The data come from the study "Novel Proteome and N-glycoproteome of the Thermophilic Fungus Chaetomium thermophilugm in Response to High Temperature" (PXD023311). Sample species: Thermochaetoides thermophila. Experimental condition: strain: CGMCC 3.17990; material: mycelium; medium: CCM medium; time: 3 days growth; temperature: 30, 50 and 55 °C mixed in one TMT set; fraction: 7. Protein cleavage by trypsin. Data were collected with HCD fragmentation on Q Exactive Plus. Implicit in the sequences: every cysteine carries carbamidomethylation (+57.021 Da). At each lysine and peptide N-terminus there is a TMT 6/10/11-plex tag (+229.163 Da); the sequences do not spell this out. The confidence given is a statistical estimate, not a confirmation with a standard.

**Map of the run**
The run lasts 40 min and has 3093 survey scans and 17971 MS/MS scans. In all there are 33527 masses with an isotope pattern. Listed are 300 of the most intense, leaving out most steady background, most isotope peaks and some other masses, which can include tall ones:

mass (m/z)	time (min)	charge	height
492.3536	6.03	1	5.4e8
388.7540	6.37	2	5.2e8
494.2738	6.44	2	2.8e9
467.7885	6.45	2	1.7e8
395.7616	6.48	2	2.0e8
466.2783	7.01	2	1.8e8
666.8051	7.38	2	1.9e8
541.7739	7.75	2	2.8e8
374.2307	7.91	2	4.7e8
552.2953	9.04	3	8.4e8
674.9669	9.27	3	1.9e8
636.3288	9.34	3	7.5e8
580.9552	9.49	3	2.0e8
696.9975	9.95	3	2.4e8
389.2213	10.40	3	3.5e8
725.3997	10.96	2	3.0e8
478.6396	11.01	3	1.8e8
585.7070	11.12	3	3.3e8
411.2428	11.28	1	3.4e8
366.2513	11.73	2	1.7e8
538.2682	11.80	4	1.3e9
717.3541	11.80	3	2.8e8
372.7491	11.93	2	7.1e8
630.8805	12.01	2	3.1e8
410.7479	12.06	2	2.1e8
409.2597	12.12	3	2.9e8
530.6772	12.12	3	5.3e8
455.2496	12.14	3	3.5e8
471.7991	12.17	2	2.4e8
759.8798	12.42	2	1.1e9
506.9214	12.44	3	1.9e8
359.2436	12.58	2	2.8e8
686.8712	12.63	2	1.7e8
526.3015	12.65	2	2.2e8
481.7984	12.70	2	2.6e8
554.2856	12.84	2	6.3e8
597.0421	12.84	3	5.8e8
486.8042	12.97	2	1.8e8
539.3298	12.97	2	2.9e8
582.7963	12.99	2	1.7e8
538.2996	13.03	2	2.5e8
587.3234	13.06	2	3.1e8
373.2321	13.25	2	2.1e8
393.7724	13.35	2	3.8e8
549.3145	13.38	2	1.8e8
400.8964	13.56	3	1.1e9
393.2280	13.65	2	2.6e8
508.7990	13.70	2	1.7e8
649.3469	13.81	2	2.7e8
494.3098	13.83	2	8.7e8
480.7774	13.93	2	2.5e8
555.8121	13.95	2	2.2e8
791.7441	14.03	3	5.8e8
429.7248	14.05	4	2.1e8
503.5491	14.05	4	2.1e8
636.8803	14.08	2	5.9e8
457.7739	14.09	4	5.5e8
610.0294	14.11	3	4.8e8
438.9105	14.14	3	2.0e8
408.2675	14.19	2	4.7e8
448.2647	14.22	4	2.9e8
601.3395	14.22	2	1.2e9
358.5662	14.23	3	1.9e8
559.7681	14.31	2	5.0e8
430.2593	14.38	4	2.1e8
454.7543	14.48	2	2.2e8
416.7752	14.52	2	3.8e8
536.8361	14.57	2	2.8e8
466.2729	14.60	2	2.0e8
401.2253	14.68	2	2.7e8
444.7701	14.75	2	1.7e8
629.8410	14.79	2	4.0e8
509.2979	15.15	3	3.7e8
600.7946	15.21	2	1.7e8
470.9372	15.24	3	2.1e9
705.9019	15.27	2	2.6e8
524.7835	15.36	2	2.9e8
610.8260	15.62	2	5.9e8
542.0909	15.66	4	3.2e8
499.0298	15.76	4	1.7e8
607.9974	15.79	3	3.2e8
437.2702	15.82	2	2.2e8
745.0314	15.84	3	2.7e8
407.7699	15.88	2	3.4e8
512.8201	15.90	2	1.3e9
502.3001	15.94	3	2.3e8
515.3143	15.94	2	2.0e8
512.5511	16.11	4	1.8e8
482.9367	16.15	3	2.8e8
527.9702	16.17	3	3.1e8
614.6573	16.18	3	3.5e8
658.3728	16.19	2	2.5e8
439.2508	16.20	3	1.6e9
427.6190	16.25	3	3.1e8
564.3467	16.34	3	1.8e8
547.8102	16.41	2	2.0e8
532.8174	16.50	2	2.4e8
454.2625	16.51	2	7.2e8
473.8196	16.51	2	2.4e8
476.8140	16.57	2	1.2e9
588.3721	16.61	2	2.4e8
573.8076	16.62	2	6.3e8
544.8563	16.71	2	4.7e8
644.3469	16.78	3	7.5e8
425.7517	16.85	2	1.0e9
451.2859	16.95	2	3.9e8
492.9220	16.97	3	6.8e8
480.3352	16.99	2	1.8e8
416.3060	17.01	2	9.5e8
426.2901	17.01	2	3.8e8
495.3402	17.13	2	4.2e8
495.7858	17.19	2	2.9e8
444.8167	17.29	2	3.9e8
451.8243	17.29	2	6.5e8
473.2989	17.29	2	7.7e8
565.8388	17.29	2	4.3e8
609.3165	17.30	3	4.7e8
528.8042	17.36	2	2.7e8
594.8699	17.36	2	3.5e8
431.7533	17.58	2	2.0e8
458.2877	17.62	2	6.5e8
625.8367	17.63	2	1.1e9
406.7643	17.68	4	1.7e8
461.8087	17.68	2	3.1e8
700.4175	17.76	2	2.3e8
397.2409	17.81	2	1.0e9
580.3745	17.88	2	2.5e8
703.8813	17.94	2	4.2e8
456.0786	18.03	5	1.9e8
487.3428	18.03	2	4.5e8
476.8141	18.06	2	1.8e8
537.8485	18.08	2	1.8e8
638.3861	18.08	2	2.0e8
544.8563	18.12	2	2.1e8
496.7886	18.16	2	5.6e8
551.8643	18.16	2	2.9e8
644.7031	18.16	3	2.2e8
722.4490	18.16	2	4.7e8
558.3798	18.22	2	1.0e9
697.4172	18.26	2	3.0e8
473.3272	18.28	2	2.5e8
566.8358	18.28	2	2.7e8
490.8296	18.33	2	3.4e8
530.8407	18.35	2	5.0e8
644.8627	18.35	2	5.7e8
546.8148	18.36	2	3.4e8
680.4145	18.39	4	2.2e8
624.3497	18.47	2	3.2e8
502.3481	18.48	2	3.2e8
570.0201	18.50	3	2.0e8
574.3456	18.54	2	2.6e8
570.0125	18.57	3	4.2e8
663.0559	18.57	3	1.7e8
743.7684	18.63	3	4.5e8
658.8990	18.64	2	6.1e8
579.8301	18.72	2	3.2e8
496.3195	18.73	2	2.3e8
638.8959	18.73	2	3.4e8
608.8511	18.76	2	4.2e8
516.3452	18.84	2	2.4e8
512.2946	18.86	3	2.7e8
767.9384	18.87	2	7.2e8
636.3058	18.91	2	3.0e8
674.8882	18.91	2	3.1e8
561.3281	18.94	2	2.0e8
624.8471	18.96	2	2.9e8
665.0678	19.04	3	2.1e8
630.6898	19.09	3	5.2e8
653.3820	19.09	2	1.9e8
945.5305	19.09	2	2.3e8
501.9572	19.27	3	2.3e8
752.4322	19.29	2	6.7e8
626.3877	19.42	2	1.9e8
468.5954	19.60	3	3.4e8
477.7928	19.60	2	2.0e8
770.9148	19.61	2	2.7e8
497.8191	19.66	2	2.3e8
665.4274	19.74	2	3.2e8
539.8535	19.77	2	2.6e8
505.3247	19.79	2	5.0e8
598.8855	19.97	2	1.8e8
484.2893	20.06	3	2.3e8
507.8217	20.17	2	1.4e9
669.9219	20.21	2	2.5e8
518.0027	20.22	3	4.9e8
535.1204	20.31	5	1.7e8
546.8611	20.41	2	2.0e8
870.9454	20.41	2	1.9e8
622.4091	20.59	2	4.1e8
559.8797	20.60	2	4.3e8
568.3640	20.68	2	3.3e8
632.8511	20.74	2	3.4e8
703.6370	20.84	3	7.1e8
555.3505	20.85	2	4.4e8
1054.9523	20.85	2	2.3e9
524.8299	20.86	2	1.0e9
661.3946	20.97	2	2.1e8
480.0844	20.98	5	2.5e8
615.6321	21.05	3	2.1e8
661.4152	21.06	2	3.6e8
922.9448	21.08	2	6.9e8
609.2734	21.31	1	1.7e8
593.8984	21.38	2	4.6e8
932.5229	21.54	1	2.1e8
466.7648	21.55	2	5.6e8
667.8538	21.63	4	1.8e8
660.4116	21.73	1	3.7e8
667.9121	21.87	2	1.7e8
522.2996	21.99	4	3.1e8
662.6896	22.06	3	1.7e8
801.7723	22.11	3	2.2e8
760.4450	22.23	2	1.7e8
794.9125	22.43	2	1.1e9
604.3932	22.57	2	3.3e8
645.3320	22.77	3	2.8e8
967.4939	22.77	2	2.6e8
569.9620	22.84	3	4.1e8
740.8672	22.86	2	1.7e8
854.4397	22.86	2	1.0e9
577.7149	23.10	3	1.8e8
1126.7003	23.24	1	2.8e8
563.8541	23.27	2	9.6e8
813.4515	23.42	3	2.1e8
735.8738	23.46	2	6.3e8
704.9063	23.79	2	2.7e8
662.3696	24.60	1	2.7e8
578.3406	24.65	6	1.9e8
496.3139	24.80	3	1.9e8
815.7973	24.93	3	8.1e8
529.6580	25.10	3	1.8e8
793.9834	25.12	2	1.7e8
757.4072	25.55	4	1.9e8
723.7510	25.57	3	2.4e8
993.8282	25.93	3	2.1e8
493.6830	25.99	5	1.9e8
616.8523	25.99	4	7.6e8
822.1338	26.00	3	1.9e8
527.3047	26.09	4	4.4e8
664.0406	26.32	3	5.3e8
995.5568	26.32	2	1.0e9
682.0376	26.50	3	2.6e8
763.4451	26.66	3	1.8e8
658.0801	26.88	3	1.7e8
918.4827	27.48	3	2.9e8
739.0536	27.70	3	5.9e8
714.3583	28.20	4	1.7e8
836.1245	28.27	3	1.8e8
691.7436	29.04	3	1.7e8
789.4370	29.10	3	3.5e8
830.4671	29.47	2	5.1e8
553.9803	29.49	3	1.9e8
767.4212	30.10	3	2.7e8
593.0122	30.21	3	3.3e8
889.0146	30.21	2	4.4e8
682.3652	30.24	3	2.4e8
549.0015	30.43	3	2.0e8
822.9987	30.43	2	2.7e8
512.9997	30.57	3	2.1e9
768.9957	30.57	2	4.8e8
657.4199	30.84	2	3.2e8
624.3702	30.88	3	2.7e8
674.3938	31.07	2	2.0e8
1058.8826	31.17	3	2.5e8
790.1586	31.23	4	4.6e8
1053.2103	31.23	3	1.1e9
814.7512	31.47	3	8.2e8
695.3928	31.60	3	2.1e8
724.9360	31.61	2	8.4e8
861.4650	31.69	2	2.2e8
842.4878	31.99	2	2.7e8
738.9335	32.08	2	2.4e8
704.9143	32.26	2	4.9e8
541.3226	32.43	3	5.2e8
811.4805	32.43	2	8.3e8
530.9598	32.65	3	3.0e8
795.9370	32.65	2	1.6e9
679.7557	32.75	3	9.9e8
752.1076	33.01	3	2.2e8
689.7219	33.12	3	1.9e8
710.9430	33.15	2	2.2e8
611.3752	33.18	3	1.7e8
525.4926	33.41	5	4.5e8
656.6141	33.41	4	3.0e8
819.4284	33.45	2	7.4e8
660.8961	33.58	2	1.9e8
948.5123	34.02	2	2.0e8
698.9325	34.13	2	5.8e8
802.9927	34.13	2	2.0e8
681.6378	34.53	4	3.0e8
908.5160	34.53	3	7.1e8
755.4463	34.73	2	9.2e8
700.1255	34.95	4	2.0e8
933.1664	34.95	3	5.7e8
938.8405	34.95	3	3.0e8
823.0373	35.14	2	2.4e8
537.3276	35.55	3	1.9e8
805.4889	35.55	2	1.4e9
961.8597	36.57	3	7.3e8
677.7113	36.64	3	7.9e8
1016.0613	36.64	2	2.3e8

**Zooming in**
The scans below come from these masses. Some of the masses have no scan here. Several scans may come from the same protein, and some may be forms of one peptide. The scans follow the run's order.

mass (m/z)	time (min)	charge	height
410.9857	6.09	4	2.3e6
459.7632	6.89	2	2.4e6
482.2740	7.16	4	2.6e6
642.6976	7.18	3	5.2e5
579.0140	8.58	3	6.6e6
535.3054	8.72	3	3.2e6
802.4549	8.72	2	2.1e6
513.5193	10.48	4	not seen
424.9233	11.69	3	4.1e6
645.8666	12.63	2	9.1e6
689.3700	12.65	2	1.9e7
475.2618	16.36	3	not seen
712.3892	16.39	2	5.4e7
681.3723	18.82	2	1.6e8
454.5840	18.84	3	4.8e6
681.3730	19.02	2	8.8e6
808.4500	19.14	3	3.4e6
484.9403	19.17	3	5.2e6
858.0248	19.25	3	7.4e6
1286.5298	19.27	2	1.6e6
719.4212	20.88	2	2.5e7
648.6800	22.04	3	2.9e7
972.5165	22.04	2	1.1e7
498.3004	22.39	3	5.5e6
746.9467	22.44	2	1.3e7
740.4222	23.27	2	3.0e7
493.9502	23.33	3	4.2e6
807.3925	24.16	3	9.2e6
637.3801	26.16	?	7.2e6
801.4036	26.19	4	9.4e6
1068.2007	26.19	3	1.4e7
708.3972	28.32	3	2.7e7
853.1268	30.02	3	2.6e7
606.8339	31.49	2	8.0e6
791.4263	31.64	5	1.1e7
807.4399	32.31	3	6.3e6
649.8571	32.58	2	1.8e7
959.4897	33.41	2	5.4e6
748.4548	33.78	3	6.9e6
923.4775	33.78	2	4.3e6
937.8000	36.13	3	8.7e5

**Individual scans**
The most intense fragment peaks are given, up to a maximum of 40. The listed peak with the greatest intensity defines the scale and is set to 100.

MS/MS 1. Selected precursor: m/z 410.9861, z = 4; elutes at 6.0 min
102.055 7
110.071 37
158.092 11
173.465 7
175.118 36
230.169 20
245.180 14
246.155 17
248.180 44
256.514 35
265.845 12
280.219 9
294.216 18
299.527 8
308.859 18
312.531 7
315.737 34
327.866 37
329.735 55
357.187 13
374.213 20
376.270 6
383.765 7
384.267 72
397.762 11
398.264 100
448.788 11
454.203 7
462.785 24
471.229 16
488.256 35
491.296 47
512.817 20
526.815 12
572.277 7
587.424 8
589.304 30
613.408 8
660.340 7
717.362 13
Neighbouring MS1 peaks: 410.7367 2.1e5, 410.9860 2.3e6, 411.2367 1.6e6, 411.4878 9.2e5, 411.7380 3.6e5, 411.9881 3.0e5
Marked peaks:
  102.06 immonium E
  110.07 immonium H
  158.09 y1-NH3+
  175.12 y1+
  230.17 intact tag
  246.16 y2+
  265.85 b3+++
  294.22 b1++
  308.86 b4+++
  327.87 b5+++
  329.74 b2++
  357.19 y3-NH3+
  374.21 y3+
  398.26 b3++
  462.79 b4++
  471.23 y4-NH3+
  488.26 y4+
  491.30 b5++
  526.82 b6++
  572.28 y5-NH3+
  587.42 b1+
  589.30 y5+
  660.34 y6+
  717.36 y7+
Candidates:
1) KAHEGATNQAR - near certain, 99%

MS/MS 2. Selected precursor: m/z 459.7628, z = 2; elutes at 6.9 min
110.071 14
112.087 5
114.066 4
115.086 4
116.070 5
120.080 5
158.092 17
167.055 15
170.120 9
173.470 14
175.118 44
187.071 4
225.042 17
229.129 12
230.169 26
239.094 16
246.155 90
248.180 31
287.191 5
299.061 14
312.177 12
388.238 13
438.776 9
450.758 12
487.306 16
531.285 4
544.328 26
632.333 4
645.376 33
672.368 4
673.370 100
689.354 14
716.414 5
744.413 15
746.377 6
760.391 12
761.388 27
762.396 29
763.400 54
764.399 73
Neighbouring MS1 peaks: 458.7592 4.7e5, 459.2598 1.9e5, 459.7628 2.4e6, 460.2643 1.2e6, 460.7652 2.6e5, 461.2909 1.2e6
Marked peaks:
  112.09 immonium R-NH3
  158.09 y1-NH3+
  175.12 y1+
  187.07 int GE
  229.13 y2-NH3+
  230.17 intact tag
  246.16 y2+
  287.19 b1+
  388.24 b2+
  450.76 parent-H2O++
  487.31 b3+
  531.29 y5+
  544.33 b4+
  632.33 y6+
  645.38 a5+
  673.37 b5+
  716.41 a6+
  744.41 b6+
Candidates:
1) GTVGEAR - near certain, 99%

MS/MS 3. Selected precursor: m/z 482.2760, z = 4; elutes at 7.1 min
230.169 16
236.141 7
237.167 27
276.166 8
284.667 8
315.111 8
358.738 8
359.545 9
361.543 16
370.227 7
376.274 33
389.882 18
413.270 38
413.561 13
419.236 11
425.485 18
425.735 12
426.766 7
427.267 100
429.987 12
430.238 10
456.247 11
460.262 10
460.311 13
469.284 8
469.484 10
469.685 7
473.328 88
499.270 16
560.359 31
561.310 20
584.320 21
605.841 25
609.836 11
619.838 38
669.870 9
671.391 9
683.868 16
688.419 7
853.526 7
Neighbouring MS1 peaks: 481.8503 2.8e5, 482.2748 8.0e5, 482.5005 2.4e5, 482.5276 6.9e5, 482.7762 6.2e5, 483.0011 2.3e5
Marked peaks:
  230.17 intact tag
  237.17 y2++
  315.11 int PCG
  358.74 b2++
  376.27 y1+
  389.88 b6+++
  413.56 b7+++
  427.27 b3++
  456.25 b8+++
  473.33 y2+
  560.36 y3+
  584.32 b6++
  619.84 b7++
  671.39 y4-NH3+
  683.87 b8++
  688.42 y4+
  853.53 b3+
Candidates:
1) EKHPCGAQSPK - near certain, 99%

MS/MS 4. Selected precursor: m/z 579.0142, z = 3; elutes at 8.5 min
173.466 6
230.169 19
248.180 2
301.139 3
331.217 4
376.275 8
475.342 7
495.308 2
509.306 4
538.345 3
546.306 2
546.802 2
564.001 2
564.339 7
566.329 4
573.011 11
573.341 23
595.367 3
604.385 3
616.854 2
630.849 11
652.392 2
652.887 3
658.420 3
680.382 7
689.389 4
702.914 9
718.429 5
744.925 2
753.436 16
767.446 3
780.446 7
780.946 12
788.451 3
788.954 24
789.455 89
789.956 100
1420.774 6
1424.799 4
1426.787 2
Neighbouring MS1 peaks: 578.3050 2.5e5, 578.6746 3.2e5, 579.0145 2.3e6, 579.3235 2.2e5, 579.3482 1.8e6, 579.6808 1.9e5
Marked peaks:
  230.17 intact tag
  331.22 b1+
  376.28 y1+
  475.34 y2+
  509.31 b5++
  538.35 y5++
  546.31 b3+
  566.33 b6++
  573.01 parent-H2O+++
  573.34 parent-NH3+++
  595.37 y6++
  604.39 y3+
  630.85 b7++
  652.39 y7++
  680.38 b8++
  702.91 y8++
  718.43 y4+
Candidates:
1) TTNNKNEVK - near certain, 99%

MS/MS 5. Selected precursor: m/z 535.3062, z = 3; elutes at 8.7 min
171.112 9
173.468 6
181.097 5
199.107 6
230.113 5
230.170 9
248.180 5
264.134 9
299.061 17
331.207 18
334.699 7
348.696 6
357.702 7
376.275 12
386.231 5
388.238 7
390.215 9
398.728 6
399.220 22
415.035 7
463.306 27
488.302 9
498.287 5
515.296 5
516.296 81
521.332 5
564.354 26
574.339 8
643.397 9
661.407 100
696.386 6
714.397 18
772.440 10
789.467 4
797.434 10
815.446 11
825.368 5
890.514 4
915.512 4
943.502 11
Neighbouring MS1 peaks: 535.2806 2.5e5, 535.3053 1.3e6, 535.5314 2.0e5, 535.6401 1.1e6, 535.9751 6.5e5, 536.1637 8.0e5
Marked peaks:
  171.11 int PT-CO
  181.10 int PT-H2O
  199.11 int PT
  230.11 int TQ
  230.17 intact tag
  331.21 y4++
  376.28 y1+
  386.23 y5-H2O++
  388.24 b2+
  463.31 y2+
  488.30 a3+
  498.29 b3-H2O+
  516.30 b3+
  564.35 y3+
  643.40 y4-H2O+
  661.41 y4+
  696.39 b5-H2O+
  714.40 b5+
  772.44 y5-NH3+
  789.47 y5+
  797.43 b6-H2O+
  815.45 b6+
  890.51 y6+
  915.51 a7+
  943.50 b7+
Candidates:
1) ASQPTTQPTSK - near certain, 99%

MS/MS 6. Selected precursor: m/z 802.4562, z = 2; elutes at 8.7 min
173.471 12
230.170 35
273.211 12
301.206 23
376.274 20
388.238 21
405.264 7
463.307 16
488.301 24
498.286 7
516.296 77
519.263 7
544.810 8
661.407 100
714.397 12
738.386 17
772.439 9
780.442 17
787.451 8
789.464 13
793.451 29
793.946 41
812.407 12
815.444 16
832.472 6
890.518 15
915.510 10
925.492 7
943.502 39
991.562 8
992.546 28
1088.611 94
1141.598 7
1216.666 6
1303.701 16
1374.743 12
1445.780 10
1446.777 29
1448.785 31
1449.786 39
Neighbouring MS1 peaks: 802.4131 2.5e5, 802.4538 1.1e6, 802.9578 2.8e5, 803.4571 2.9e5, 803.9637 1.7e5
Same neutral mass as scan 5, in a different charge state and at about the same time. Shared peaks include that scan's b5+, b6+, b7+, y1+, y2+, y4+, y5+ and y6+.
Marked peaks:
  230.17 intact tag
  273.21 a1+
  301.21 b1+
  376.27 y1+
  388.24 b2+
  463.31 y2+
  488.30 a3+
  498.29 b3-H2O+
  516.30 b3+
  544.81 y8++
  661.41 y4+
  714.40 b5+
  772.44 y5-NH3+
  787.45 a6+
  789.46 y5+
  793.45 parent-H2O++
  793.95 parent-NH3++
  815.44 b6+
  890.52 y6+
  915.51 a7+
  925.49 b7-H2O+
  943.50 b7+
  991.56 y7+
  1088.61 y8+
  1141.60 b9+
  1216.67 y9+
  1303.70 y10+
Candidates:
1) ASQPTTQPTSK - near certain, 99%

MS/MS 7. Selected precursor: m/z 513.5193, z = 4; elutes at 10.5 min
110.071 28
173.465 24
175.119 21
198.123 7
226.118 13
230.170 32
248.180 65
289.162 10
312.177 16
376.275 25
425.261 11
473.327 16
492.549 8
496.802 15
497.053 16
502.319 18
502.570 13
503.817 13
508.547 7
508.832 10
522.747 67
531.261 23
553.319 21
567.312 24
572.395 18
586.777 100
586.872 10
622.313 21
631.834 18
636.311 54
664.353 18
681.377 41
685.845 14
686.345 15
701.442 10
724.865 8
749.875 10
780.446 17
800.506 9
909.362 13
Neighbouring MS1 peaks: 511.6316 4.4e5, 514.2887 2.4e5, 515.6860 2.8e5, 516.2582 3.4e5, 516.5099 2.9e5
Marked peaks:
  110.07 immonium H
  175.12 y1+
  230.17 intact tag
  312.18 y2+
  425.26 y3+
  522.75 b7++
  553.32 y4+
  586.78 b8++
  636.31 b9++
  664.35 y5-NH3+
  681.38 y5+
  685.85 b10++
  686.35 b10++ iso1
  749.88 b11++
  780.45 y6+
Candidates:
1) GQDRDQDQVVQQLHR - near certain, 99%

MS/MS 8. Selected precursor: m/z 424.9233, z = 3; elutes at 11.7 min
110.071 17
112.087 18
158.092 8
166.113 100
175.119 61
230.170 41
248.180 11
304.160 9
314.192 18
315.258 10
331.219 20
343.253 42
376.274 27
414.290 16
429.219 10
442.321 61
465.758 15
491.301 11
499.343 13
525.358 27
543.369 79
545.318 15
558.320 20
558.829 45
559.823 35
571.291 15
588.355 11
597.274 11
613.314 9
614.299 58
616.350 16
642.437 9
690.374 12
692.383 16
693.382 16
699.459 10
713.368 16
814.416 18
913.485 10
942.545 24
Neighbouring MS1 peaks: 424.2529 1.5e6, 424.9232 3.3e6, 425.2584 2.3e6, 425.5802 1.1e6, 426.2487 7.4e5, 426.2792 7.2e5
Marked peaks:
  112.09 immonium R-NH3
  158.09 y1-NH3+
  166.11 y2++
  175.12 y1+
  230.17 intact tag
  314.19 y2-NH3+
  315.26 a1+
  331.22 y2+
  343.25 b1+
  429.22 y3-NH3+
  442.32 b2+
  465.76 y8++
  525.36 b3-H2O+
  543.37 b3+
  613.31 y5-H2O+
  614.30 y5-NH3+
  642.44 b4+
  699.46 b5+
  713.37 y6-NH3+
  814.42 y7-NH3+
  913.49 y8-NH3+
  942.55 b7+
Candidates:
1) LVTVGQDRR - near certain, 99%

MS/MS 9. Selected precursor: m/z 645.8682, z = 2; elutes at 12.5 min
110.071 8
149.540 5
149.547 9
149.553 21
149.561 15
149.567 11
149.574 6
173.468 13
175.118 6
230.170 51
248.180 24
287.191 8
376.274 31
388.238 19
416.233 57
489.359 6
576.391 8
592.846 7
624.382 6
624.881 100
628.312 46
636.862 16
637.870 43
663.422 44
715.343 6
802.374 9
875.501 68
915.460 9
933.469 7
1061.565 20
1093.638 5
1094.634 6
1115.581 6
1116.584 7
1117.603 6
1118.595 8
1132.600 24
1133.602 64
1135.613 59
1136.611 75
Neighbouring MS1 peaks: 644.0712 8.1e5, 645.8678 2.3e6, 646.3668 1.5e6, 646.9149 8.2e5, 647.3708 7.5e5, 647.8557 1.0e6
Marked peaks:
  230.17 intact tag
  287.19 b1+
  376.27 y1+
  388.24 a2+
  416.23 b2+
  489.36 y2+
  576.39 y3+
  628.31 b4+
  636.86 parent-H2O++
  663.42 y4+
  715.34 b5+
  802.37 b6+
  875.50 y6+
  915.46 b7+
Candidates:
1) GEPDSSLK - near certain, 99%

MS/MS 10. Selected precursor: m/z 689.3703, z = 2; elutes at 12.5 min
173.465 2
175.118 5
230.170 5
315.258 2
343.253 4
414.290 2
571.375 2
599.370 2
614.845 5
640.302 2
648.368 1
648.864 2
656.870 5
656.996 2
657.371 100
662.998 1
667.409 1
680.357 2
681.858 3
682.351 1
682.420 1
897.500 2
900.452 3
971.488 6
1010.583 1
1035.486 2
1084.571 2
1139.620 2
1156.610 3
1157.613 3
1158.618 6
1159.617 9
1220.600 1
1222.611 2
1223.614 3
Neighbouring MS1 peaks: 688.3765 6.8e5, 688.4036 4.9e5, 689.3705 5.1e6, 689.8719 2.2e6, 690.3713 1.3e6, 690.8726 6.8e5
Marked peaks:
  175.12 y1+
  230.17 intact tag
  315.26 a1+
  343.25 b1+
  414.29 b2+
  571.38 a4+
  599.37 b4+
  657.37 parent-CH4SO++
  897.50 b7-CH4SO+
  900.45 y8-CH4SO+
  971.49 y9-CH4SO+
  1010.58 b8-CH4SO+
  1035.49 y9+
  1139.62 b9-CH4SO+
Candidates:
1) LAGQM(+15.99)SQLER - very likely, 90%

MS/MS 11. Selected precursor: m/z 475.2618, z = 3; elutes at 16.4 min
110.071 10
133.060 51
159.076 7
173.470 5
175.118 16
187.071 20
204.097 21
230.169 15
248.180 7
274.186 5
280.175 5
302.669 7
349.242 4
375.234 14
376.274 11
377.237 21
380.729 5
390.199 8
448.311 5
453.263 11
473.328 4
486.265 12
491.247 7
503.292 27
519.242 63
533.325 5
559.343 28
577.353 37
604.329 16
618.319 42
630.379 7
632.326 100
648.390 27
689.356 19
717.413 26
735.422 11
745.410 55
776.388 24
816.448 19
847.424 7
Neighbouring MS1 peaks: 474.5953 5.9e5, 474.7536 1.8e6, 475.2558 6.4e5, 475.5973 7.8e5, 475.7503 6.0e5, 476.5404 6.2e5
Marked peaks:
  159.08 int AS
  175.12 y1+
  187.07 int AD
  230.17 intact tag
  274.19 y2+
  349.24 a1+
  375.23 y3+
  377.24 b1+
  448.31 a2+
  486.27 y4-NH3+
  503.29 y4+
  559.34 b3-H2O+
  577.35 b3+
  618.32 y5+
  630.38 b4-H2O+
  648.39 b4+
  689.36 y6+
  717.41 b5-H2O+
  735.42 b5+
  776.39 y7+
  847.42 y8+
Candidates:
1) FVTASADQTVR - near certain, 99%

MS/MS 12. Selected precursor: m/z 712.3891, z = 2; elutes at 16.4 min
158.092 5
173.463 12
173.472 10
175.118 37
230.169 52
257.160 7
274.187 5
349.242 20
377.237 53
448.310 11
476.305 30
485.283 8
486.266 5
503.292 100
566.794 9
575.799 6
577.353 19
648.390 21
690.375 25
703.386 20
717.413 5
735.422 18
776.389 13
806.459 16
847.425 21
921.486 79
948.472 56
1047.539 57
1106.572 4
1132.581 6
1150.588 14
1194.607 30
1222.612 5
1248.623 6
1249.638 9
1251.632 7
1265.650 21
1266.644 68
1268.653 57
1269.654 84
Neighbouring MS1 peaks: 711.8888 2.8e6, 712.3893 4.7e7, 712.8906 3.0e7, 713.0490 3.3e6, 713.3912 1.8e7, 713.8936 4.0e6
Same neutral mass as scan 11, in a different charge state and at about the same time. Shared peaks include scan 11's b3+, b4+, b5+, y1+, y2+, y4+, y7+ and y8+.
Marked peaks:
  158.09 y1-NH3+
  175.12 y1+
  230.17 intact tag
  257.16 y2-NH3+
  274.19 y2+
  349.24 a1+
  377.24 b1+
  448.31 a2+
  476.31 b2+
  485.28 y4-H2O+
  486.27 y4-NH3+
  503.29 y4+
  577.35 b3+
  648.39 b4+
  703.39 parent-H2O++
  717.41 b5-H2O+
  735.42 b5+
  776.39 y7+
  806.46 b6+
  847.43 y8+
  921.49 b7+
  948.47 y9+
  1047.54 y10+
  1132.58 b9-H2O+
  1150.59 b9+
Candidates:
1) FVTASADQTVR - near certain, 99%

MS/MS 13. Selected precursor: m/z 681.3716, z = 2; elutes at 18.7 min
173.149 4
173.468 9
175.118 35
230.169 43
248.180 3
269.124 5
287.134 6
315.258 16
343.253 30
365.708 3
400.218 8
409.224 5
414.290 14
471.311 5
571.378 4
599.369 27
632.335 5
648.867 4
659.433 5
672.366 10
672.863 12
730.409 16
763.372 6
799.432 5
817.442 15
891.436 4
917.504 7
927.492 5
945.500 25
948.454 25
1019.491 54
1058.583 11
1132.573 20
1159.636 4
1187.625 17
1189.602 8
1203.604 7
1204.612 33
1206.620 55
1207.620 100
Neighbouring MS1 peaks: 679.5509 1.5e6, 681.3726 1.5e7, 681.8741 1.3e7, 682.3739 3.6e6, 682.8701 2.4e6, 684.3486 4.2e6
Compared with scan 10, this peptide measures about 16.00 Da lighter. The peaks in common include scan 10's b1+, b2+, b4+ and y1+. Shifted by that mass: that scan's y9+ to 1019.49.
Marked peaks:
  175.12 y1+
  230.17 intact tag
  287.13 y2-NH3+
  315.26 a1+
  343.25 b1+
  400.22 y3-NH3+
  414.29 b2+
  471.31 b3+
  571.38 a4+
  599.37 b4+
  632.34 y5+
  672.37 parent-H2O++
  672.86 parent-NH3++
  730.41 b5+
  763.37 y6+
  799.43 b6-H2O+
  817.44 b6+
  891.44 y7+
  917.50 a7+
  927.49 b7-H2O+
  945.50 b7+
  948.45 y8+
  1019.49 y9+
  1058.58 b8+
  1159.64 a9+
  1187.63 b9+
Candidates:
1) LAGQMSQLER - near certain, 99%

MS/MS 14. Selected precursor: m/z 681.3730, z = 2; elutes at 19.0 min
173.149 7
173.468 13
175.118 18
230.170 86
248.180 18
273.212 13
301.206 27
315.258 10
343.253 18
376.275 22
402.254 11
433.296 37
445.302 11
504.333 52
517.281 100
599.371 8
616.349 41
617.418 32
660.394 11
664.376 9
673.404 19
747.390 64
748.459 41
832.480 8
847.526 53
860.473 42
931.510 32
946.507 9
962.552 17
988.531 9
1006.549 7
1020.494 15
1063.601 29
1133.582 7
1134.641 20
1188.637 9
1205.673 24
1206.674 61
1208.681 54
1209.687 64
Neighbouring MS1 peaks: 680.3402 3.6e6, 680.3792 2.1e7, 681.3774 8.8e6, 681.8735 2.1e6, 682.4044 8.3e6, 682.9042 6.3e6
Same precursor as scan 13 and at about the same time. The peaks in common include scan 13's b1+, b4+ and y1+.
Marked peaks:
  175.12 y1+
  230.17 intact tag
  315.26 a1+
  343.25 b1+
  599.37 b4+
Candidates:
1) LAGQMSQLER - very likely, 90%

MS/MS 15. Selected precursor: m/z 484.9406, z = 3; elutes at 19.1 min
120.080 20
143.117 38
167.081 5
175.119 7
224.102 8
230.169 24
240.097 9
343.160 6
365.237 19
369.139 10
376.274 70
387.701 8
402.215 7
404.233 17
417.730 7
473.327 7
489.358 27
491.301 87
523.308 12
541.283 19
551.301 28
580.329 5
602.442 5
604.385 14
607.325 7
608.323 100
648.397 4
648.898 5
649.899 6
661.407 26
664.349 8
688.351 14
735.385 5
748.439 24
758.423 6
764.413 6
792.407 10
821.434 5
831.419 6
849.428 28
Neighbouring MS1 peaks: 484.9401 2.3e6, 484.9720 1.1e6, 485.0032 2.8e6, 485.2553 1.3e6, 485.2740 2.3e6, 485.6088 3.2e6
Marked peaks:
  120.08 immonium F
  230.17 intact tag
  376.27 y1+
  404.23 b2+
  491.30 y2+
  523.31 a3+
  551.30 b3+
  580.33 a4+
  604.39 y3+
  608.32 b4+
  661.41 y4+
  748.44 y5+
  764.41 a6+
  792.41 b6+
  821.43 a7+
  831.42 b7-H2O+
  849.43 b7+
Candidates:
1) SSFGPSGLDK - near certain, 99%

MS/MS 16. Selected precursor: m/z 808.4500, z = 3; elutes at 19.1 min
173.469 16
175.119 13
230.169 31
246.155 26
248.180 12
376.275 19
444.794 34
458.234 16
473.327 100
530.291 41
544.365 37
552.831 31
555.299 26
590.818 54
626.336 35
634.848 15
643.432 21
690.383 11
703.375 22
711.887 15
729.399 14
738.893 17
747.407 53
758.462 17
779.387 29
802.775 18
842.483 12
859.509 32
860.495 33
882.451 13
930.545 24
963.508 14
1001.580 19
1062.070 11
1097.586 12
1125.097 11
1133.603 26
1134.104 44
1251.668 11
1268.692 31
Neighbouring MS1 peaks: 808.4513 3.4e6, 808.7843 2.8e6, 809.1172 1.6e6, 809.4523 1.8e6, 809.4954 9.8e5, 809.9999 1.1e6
Marked peaks:
  175.12 y1+
  230.17 intact tag
  444.79 y6++
  552.83 y8++
  779.39 b6+
  802.78 parent-NH3+++
  963.51 b8+
  1062.07 y18++
Candidates:
1) AGGSYNLALQDTDKGVVTR - very likely, 90%

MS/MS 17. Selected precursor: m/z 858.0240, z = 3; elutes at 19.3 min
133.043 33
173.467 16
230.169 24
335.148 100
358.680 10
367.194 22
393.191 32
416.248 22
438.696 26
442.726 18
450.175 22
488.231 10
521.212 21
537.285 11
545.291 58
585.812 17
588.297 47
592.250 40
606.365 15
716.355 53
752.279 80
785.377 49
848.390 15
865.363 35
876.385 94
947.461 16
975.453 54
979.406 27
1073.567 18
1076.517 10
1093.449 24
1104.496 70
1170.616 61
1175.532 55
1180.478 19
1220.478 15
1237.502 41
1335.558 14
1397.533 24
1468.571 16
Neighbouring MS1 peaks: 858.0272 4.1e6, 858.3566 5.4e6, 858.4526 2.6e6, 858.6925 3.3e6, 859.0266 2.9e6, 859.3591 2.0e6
Marked peaks:
  133.04 immonium C(cam)
  230.17 intact tag
  335.15 y2+
  416.25 b1+
  450.18 y3+
  521.21 y4+
  588.30 b3+
  592.25 y5+
  716.36 b4+
  752.28 y6+
  848.39 a5+
  865.36 y7+
  876.39 b5+
  947.46 a6+
  975.45 b6+
  979.41 y8+
  1093.45 y9+
  1104.50 b7+
  1175.53 b8+
  1180.48 y10+
  1220.48 y11-NH3+
  1237.50 y11+
  1335.56 b9+
  1397.53 y12+
  1468.57 y13+
Candidates:
1) WGDQCVEACGSNNLCAADCR - near certain, 99%

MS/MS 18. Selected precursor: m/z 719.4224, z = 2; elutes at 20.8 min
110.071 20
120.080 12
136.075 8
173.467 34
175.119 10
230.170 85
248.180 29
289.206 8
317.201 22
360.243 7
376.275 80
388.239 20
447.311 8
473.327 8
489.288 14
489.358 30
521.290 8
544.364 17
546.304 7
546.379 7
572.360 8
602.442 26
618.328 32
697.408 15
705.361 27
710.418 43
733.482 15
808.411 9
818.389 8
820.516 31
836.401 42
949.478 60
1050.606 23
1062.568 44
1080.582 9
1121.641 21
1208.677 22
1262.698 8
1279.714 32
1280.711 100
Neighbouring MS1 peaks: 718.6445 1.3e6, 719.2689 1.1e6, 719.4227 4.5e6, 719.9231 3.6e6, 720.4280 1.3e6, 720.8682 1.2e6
Marked peaks:
  230.17 intact tag
  289.21 a1+
  317.20 b1+
  360.24 a2+
  376.28 y1+
  388.24 b2+
  489.29 b3+
  489.36 y2+
  602.44 y3+
  618.33 b4+
  705.36 b5+
  710.42 parent-H2O++
  733.48 y4+
  808.41 a6+
  818.39 b6-H2O+
  820.52 y5+
  836.40 b6+
  949.48 b7+
  1050.61 y7+
  1062.57 b8+
  1121.64 y8+
Candidates:
1) SATESMLIK - near certain, 99%

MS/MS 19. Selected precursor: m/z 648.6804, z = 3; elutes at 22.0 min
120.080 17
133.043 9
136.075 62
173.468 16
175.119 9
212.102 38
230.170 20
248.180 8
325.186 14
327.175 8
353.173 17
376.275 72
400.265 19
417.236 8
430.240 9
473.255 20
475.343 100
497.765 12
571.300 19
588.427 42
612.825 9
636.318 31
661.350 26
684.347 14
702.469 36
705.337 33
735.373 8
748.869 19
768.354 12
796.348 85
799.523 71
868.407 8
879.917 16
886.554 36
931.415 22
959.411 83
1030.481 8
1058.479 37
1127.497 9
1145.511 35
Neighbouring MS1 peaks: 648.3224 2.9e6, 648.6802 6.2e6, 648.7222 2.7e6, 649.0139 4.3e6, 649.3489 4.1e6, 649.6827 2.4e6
Marked peaks:
  133.04 immonium C(cam)
  136.08 immonium Y
  212.10 int PN
  230.17 intact tag
  325.19 int PNI
  376.28 y1+
  400.27 y5++
  473.26 b2+
  475.34 y2+
  588.43 y3+
  636.32 b3+
  702.47 y4+
  768.35 a4+
  796.35 b4+
  799.52 y5+
  886.55 y6+
  931.42 a5+
  959.41 b5+
  1030.48 a6+
  1058.48 b6+
  1127.50 b7-H2O+
  1145.51 b7+
Candidates:
1) ENYCYVSPNIVK - near certain, 99%

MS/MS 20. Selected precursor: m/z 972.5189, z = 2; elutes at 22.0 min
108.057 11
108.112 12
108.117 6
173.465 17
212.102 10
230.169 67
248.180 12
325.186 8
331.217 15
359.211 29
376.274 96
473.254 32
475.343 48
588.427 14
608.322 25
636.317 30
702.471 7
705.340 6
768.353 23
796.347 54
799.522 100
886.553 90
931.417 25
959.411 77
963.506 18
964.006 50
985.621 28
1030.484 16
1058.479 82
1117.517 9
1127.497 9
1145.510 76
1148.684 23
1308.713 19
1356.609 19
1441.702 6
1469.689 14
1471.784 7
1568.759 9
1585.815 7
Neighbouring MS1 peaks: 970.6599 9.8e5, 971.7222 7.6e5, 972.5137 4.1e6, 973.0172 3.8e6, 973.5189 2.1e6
Same neutral mass as scan 19, at another charge and at about the same time. Shared peaks include scan 19's b6+, b7+, y1+, y2+, y3+, y4+, y5+ and y6+.
Marked peaks:
  212.10 int PN
  230.17 intact tag
  325.19 int PNI
  331.22 a1+
  359.21 b1+
  376.27 y1+
  473.25 b2+
  475.34 y2+
  588.43 y3+
  608.32 a3+
  636.32 b3+
  702.47 y4+
  768.35 a4+
  796.35 b4+
  799.52 y5+
  886.55 y6+
  931.42 a5+
  959.41 b5+
  963.51 parent-H2O++
  964.01 parent-NH3++
  985.62 y7+
  1030.48 a6+
  1058.48 b6+
  1117.52 a7+
  1127.50 b7-H2O+
  1145.51 b7+
  1148.68 y8+
  1308.71 y9+
  1356.61 b9+
  1441.70 a10+
  1469.69 b10+
  1471.78 y10+
  1568.76 b11+
  1585.82 y11+
Candidates:
1) ENYCYVSPNIVK - near certain, 99%

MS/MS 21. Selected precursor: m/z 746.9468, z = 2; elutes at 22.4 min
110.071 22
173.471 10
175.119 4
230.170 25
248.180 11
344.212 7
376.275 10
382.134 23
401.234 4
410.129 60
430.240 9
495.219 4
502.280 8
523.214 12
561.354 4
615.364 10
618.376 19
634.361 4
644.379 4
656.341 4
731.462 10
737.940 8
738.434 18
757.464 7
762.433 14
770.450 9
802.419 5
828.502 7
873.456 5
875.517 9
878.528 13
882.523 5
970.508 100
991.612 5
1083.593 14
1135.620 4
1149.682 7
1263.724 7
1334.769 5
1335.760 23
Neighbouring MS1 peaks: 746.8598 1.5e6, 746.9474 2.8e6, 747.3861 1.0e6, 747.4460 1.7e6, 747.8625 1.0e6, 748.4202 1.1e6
Marked peaks:
  230.17 intact tag
  344.21 b1+
  376.28 y1+
  401.23 b2+
  502.28 b3+
  561.35 y3+
  615.36 b4+
  618.38 y4+
  731.46 y5+
  737.94 parent-H2O++
  738.43 parent-NH3++
  762.43 b5+
  875.52 b6+
  878.53 y6+
  991.61 y7+
  1149.68 y9+
Candidates:
1) NGTLFLGGQK - near certain, 99%

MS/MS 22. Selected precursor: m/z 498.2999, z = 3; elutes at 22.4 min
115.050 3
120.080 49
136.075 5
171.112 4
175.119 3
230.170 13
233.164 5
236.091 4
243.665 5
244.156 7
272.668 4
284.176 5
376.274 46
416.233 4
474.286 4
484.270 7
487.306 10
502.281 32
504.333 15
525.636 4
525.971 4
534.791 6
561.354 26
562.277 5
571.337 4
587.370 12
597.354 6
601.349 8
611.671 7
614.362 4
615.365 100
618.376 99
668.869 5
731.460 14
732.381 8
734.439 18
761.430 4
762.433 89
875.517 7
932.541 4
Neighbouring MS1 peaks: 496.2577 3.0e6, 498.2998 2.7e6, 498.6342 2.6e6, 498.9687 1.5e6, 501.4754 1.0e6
Same neutral mass as scan 21, in a different charge state and at about the same time. The peaks in common include that scan's b3+, b4+, b5+, b6+, y1+, y3+, y4+ and y5+.
Marked peaks:
  115.05 int GG
  120.08 immonium F
  171.11 int LG
  230.17 intact tag
  244.16 y2-NH3++
  272.67 y3-NH3++
  376.27 y1+
  474.29 a3+
  484.27 b3-H2O+
  487.31 y2-NH3+
  502.28 b3+
  504.33 y2+
  561.35 y3+
  587.37 a4+
  597.35 b4-H2O+
  601.35 y4-NH3+
  615.37 b4+
  618.38 y4+
  731.46 y5+
  734.44 a5+
  762.43 b5+
  875.52 b6+
  932.54 b7+
Candidates:
1) NGTLFLGGQK - near certain, 99%

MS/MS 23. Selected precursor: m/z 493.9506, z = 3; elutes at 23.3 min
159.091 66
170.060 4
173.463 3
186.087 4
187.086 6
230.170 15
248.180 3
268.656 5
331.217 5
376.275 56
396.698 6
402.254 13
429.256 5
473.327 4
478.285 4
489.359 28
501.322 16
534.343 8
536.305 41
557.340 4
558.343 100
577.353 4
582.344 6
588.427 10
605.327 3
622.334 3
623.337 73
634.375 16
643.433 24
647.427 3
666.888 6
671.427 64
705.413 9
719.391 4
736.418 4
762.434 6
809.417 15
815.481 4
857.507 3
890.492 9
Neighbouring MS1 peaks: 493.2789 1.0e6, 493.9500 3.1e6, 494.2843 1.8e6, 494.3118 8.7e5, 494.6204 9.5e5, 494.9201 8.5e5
Marked peaks:
  159.09 immonium W
  230.17 intact tag
  268.66 y2++
  331.22 b1+
  376.28 y1+
  396.70 y4-NH3++
  402.25 b2+
  473.33 a3+
  501.32 b3+
  536.31 y2+
  558.34 b4+
  605.33 y3-H2O+
  623.34 y3+
  643.43 a5+
  671.43 b5+
  809.42 y4+
  857.51 b6+
Candidates:
1) TAVGIWSCK - near certain, 99%

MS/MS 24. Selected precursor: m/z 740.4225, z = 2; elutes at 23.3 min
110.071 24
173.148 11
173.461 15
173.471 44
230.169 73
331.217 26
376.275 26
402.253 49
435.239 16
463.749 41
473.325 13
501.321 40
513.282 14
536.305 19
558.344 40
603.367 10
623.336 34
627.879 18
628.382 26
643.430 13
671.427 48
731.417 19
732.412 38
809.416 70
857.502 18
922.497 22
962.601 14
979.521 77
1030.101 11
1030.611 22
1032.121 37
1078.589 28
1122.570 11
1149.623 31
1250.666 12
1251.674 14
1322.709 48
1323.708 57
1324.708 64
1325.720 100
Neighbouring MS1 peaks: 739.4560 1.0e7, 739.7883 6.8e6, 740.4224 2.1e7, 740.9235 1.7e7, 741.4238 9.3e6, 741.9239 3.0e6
The same neutral mass as scan 23, in a different charge state and at about the same time. The peaks in common include that scan's b3+, b4+, b5+, b6+, y1+, y2+, y3+ and y4+.
Marked peaks:
  230.17 intact tag
  331.22 b1+
  376.28 y1+
  402.25 b2+
  473.33 a3+
  501.32 b3+
  536.31 y2+
  558.34 b4+
  623.34 y3+
  643.43 a5+
  671.43 b5+
  731.42 parent-H2O++
  809.42 y4+
  857.50 b6+
  922.50 y5+
  979.52 y6+
  1078.59 y7+
  1149.62 y8+
Candidates:
1) TAVGIWSCK - near certain, 99%

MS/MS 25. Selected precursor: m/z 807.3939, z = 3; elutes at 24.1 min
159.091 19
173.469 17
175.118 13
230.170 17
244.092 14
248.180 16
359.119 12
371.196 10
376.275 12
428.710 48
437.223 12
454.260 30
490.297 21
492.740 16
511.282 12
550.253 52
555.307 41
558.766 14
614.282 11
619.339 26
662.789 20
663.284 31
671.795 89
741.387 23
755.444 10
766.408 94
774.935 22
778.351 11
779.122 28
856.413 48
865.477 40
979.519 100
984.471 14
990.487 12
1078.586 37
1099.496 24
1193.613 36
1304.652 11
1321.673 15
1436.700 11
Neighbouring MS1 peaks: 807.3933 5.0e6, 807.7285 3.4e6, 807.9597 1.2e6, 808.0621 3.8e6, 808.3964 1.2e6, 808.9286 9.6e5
Marked peaks:
  159.09 immonium W
  175.12 y1+
  230.17 intact tag
  244.09 int DQ
  359.12 int DQD
  371.20 b4++
  428.71 b5++
  454.26 b2+
  490.30 y4+
  492.74 b6++
  550.25 b7++
  555.31 b3+
  614.28 b8++
  619.34 y5+
  662.79 b9-H2O++
  663.28 b9-NH3++
  671.80 b9++
  741.39 b4+
  766.41 y6+
  778.35 b11++
  856.41 b5+
  865.48 y7+
  979.52 y8+
  984.47 b6+
  1078.59 y9+
  1099.50 b7+
  1193.61 y10+
  1304.65 y11-NH3+
  1321.67 y11+
  1436.70 y12+
Candidates:
1) SHTWDQDQDVNVFETTIR - near certain, 99%

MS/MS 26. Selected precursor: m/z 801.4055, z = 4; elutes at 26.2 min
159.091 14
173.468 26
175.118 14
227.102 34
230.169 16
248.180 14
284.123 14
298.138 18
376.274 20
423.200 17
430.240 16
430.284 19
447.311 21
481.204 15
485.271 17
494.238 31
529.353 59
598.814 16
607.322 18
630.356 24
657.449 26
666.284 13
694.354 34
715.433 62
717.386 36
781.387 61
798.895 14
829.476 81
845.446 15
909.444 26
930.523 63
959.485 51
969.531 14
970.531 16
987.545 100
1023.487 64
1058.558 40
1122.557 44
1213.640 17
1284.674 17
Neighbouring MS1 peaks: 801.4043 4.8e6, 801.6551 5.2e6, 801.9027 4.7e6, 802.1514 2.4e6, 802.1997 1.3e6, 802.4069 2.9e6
Marked peaks:
  159.09 immonium W
  175.12 y1+
  227.10 int PE
  230.17 intact tag
  284.12 int GPE
  298.14 int PEA
  423.20 y3+
  430.24 y4-CH4SO+
  430.28 b2+
  494.24 y4+
  529.35 b3+
  607.32 y5+
  630.36 y6-CH4SO+
  694.35 y6+
  715.43 b4+
  717.39 y7-CH4SO+
  781.39 y7+
  829.48 b5+
  845.45 y8-CH4SO+
  909.44 y8+
  930.52 b6+
  959.49 y9-CH4SO+
  969.53 b7-H2O+
  970.53 b7-H2O+ iso1
  987.55 b7+
  1023.49 y9+
  1058.56 y10-CH4SO+
  1122.56 y10+
  1213.64 b9+
  1284.67 b10+
Candidates:
1) ISVWNTGPEAGTDGPAGGAIVNQSSIATM(+15.99)R - near certain, 99%

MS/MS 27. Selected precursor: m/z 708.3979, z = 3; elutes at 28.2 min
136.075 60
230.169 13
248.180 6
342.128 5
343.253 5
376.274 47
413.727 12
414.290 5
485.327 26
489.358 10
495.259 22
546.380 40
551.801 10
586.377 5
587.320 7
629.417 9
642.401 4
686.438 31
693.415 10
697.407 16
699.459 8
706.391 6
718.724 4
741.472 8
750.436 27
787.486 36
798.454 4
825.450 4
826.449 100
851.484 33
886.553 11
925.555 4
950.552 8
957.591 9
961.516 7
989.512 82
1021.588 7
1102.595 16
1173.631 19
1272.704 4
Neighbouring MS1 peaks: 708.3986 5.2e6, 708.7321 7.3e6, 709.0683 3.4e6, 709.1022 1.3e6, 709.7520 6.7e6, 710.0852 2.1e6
Marked peaks:
  136.08 immonium Y
  230.17 intact tag
  342.13 int PDE
  343.25 b1+
  376.27 y1+
  414.29 b2+
  485.33 b3+
  489.36 y2+
  546.38 y3+
  629.42 y4-CH4SO+
  686.44 y5-CH4SO+
  693.42 y4+
  697.41 b5+
  750.44 y5+
  787.49 y6-CH4SO+
  798.45 a6+
  826.45 b6+
  851.48 y6+
  886.55 y7-CH4SO+
  950.55 y7+
  957.59 y8-CH4SO+
  961.52 a7+
  989.51 b7+
  1021.59 y8+
  1102.60 b8+
  1173.63 b9+
  1272.70 b10+
Candidates:
1) IAAPDEYLAVTGM(+15.99)GIK - near certain, 99%

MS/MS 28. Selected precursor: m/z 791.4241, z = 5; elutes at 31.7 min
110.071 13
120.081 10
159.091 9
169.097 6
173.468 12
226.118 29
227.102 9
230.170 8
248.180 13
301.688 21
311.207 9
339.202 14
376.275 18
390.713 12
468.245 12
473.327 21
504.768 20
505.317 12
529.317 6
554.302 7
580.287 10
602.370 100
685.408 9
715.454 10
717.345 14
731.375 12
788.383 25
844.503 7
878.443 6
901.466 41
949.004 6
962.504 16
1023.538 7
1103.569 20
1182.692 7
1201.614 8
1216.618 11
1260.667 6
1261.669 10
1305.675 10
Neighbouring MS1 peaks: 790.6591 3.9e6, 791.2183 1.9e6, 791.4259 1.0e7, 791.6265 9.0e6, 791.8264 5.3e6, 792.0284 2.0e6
Marked peaks: no assignments
Candidates: unassigned

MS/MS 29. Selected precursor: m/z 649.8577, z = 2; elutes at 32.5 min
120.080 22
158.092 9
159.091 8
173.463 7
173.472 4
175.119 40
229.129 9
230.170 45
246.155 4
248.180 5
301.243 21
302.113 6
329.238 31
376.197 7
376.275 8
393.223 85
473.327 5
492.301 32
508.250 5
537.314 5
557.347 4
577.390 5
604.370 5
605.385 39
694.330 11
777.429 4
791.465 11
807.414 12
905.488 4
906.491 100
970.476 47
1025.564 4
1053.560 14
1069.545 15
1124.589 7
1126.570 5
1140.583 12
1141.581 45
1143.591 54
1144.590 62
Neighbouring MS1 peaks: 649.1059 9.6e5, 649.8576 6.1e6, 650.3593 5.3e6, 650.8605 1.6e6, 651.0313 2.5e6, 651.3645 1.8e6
Marked peaks:
  120.08 immonium F
  158.09 y1-NH3+
  159.09 immonium W
  175.12 y1+
  229.13 y2-NH3+
  230.17 intact tag
  246.16 y2+
  301.24 a1+
  302.11 int WD
  329.24 b1+
  376.20 y3-NH3+
  393.22 y3+
  492.30 b2+
  508.25 y4+
  577.39 a3+
  605.39 b3+
  694.33 y5+
  791.47 b4+
  807.41 y6+
  906.49 b5+
  970.48 y7+
  1025.56 a6+
  1053.56 b6+
  1124.59 b7+
Candidates:
1) VYIWDFAR - near certain, 99%

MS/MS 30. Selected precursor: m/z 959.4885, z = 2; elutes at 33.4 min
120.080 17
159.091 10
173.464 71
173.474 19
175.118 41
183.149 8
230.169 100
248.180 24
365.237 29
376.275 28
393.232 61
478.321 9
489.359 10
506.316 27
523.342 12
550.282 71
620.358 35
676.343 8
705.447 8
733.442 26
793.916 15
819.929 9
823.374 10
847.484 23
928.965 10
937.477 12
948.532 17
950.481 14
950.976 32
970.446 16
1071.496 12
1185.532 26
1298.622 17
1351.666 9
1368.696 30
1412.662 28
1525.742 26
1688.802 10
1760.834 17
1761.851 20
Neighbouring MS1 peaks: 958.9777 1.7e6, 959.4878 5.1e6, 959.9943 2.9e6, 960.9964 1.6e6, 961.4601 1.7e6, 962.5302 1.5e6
Marked peaks:
  120.08 immonium F
  175.12 y1+
  230.17 intact tag
  365.24 a1+
  393.23 b1+
  478.32 a2+
  506.32 b2+
  550.28 y4+
  620.36 b3+
  705.45 a4+
  733.44 b4+
  823.37 y7+
  847.48 b5+
  948.53 b6+
  950.48 parent-H2O++
  950.98 parent-NH3++
  970.45 y8+
  1071.50 y9+
  1185.53 y10+
  1298.62 y11+
  1351.67 b10-NH3+
  1368.70 b10+
  1412.66 y12+
  1525.74 y13+
Candidates:
1) YLNLNTFGTDMMLR - near certain, 99%

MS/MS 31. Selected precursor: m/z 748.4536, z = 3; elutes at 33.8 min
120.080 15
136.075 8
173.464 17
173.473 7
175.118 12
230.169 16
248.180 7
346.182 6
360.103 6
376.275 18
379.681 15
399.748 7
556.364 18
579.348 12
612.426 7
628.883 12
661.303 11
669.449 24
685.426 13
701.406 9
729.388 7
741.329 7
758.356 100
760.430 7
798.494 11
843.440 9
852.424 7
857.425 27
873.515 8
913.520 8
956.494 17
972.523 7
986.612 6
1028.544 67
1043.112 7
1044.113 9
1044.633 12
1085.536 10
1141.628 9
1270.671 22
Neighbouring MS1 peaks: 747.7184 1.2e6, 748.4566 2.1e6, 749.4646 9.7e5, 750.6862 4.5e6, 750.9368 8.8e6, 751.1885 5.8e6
Marked peaks:
  175.12 y1+
  230.17 intact tag
  579.35 b6++
  628.88 b7++
  685.43 b8++
  760.43 y7+
  873.52 y8+
Candidates:
1) DLKVENVLITLVGNTR as its M+1 isotope - very likely, 85%

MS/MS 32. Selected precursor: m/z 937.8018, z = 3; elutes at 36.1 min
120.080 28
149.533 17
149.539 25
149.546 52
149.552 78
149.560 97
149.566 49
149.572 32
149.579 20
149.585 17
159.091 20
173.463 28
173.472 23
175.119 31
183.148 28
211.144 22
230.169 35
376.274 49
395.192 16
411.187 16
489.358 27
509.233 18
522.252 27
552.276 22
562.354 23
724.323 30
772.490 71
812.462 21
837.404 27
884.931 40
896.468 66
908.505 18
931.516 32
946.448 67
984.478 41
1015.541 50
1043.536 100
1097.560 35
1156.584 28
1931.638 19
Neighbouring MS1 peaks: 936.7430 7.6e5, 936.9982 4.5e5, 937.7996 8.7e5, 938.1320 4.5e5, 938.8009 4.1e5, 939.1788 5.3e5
Marked peaks:
  120.08 immonium F
  175.12 y1+
  230.17 intact tag
  395.19 int PPEA
  509.23 int PPEAN
  552.28 y4+
  724.32 y6+
  837.40 y7+
  884.93 y15++
  896.47 b6+
  984.48 y8+
  1015.54 a7+
  1043.54 b7+
  1097.56 y9+
Candidates:
1) LFEYGGFPPEANYLFLGDYVDR - very likely, 90%

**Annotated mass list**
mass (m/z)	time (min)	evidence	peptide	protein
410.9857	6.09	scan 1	KAHEGATNQAR	Band 7 domain-containing protein (G0S372)
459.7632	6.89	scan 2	GTVGEAR	Band 7 domain-containing protein (G0S372)
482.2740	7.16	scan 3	EKHPCGAQSPK	DUF7707 domain-containing protein (G0SCA5)
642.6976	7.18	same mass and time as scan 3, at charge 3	EKHPCGAQSPK	DUF7707 domain-containing protein (G0SCA5)
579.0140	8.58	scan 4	TTNNKNEVK	T-complex protein 1 subunit alpha (G0S7A2)
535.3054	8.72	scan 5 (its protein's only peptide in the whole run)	ASQPTTQPTSK	mRNA decay factor PAT1 domain-containing protein (G0S7Q2) (rests on one peptide)
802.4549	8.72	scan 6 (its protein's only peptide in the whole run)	ASQPTTQPTSK	mRNA decay factor PAT1 domain-containing protein (G0S7Q2) (rests on one peptide)
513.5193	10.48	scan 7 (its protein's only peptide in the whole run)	GQDRDQDQVVQQLHR	Complex ATPase-like protein (G0S9L5) (rests on one peptide)
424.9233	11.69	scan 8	LVTVGQDRR	Putative actin cortical patch component protein (G0S9J1)
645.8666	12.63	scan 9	GEPDSSLK	Actin-related protein 3 (G0RXX3)
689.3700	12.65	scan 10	LAGQM(+15.99)SQLER	Band 7 domain-containing protein (G0S372)
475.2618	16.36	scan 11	FVTASADQTVR	Putative actin cortical patch component protein (G0S9J1)
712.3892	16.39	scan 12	FVTASADQTVR	Putative actin cortical patch component protein (G0S9J1)
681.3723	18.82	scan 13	LAGQMSQLER	Band 7 domain-containing protein (G0S372)
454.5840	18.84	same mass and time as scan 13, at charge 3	LAGQMSQLER	Band 7 domain-containing protein (G0S372)
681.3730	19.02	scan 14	LAGQMSQLER	Band 7 domain-containing protein (G0S372)
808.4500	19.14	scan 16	AGGSYNLALQDTDKGVVTR	glutamate--tRNA ligase (G0S5P0)
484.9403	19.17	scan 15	SSFGPSGLDK	T-complex protein 1 subunit alpha (G0S7A2)
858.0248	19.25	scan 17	WGDQCVEACGSNNLCAADCR	DUF7707 domain-containing protein (G0SCA5)
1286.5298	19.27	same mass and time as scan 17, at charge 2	WGDQCVEACGSNNLCAADCR	DUF7707 domain-containing protein (G0SCA5)
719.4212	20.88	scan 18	SATESMLIK	T-complex protein 1 subunit alpha (G0S7A2)
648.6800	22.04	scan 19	ENYCYVSPNIVK	Actin-related protein 3 (G0RXX3)
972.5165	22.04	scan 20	ENYCYVSPNIVK	Actin-related protein 3 (G0RXX3)
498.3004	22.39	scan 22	NGTLFLGGQK	T-complex protein 1 subunit alpha (G0S7A2)
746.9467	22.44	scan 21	NGTLFLGGQK	T-complex protein 1 subunit alpha (G0S7A2)
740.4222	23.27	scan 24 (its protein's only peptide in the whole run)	TAVGIWSCK	60S ribosomal protein L43-like protein (G0S6B0) (rests on one peptide)
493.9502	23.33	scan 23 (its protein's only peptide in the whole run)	TAVGIWSCK	60S ribosomal protein L43-like protein (G0S6B0) (rests on one peptide)
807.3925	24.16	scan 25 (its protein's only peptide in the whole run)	SHTWDQDQDVNVFETTIR	alpha-1,2-Mannosidase (G0SBM0) (rests on one peptide)
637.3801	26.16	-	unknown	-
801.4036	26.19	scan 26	ISVWNTGPEAGTDGPAGGAIVNQSSIATM(+15.99)R	Band 7 domain-containing protein (G0S372)
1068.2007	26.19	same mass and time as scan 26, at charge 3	ISVWNTGPEAGTDGPAGGAIVNQSSIATM(+15.99)R	Band 7 domain-containing protein (G0S372)
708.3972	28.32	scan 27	IAAPDEYLAVTGM(+15.99)GIK	Band 7 domain-containing protein (G0S372)
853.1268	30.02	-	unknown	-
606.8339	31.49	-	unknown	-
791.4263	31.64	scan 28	unknown	-
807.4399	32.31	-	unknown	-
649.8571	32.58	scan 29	VYIWDFAR	glutamate--tRNA ligase (G0S5P0)
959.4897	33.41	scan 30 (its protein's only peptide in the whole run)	YLNLNTFGTDMMLR	Letm1 RBD domain-containing protein (G0SHU7) (rests on one peptide)
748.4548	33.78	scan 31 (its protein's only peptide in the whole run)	DLKVENVLITLVGNTR as its M+1 isotope	non-specific serine/threonine protein kinase (G0S5N5) (rests on one peptide)
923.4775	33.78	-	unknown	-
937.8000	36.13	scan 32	LFEYGGFPPEANYLFLGDYVDR	Serine/threonine-protein phosphatase (G0SHA9)

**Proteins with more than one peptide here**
- Scans 1, 2, 10, 13, 14, 26 and 27: 5 peptides of Band 7 domain-containing protein (CTHT_0019930, G0S372, Chaetomium thermophilum). These scans cover residues 7-22, 210-220, 230-236, 507-536 and 565-574 of its 582 residues.
- Scans 3 and 17: 2 peptides of DUF7707 domain-containing protein (CTHT_0056530, G0SCA5, Chaetomium thermophilum). These scans cover residues 95-125 of its 200 residues.
- Scans 4, 15, 18, 21 and 22: 4 peptides of T-complex protein 1 subunit alpha (CTHT_0036130, G0S7A2, Chaetomium thermophilum). These scans cover residues 10-19, 42-51, 189-197 and 212-220 of its 566 residues.
- Scans 8, 11 and 12: 2 peptides of Putative actin cortical patch component protein (CTHT_0046070, G0S9J1, Chaetomium thermophilum). These scans cover residues 204-212 and 248-258 of its 613 residues.
- Scans 9, 19 and 20: 2 peptides of Actin-related protein 3 (CTHT_0004610, G0RXX3, Chaetomium thermophilum). These scans cover residues 236-243 and 250-261 of its 438 residues.
- Scans 16 and 29: 2 peptides of glutamate--tRNA ligase (CTHT_0024950, G0S5P0, Chaetomium thermophilum). These scans cover residues 106-124 and 343-350 of its 637 residues.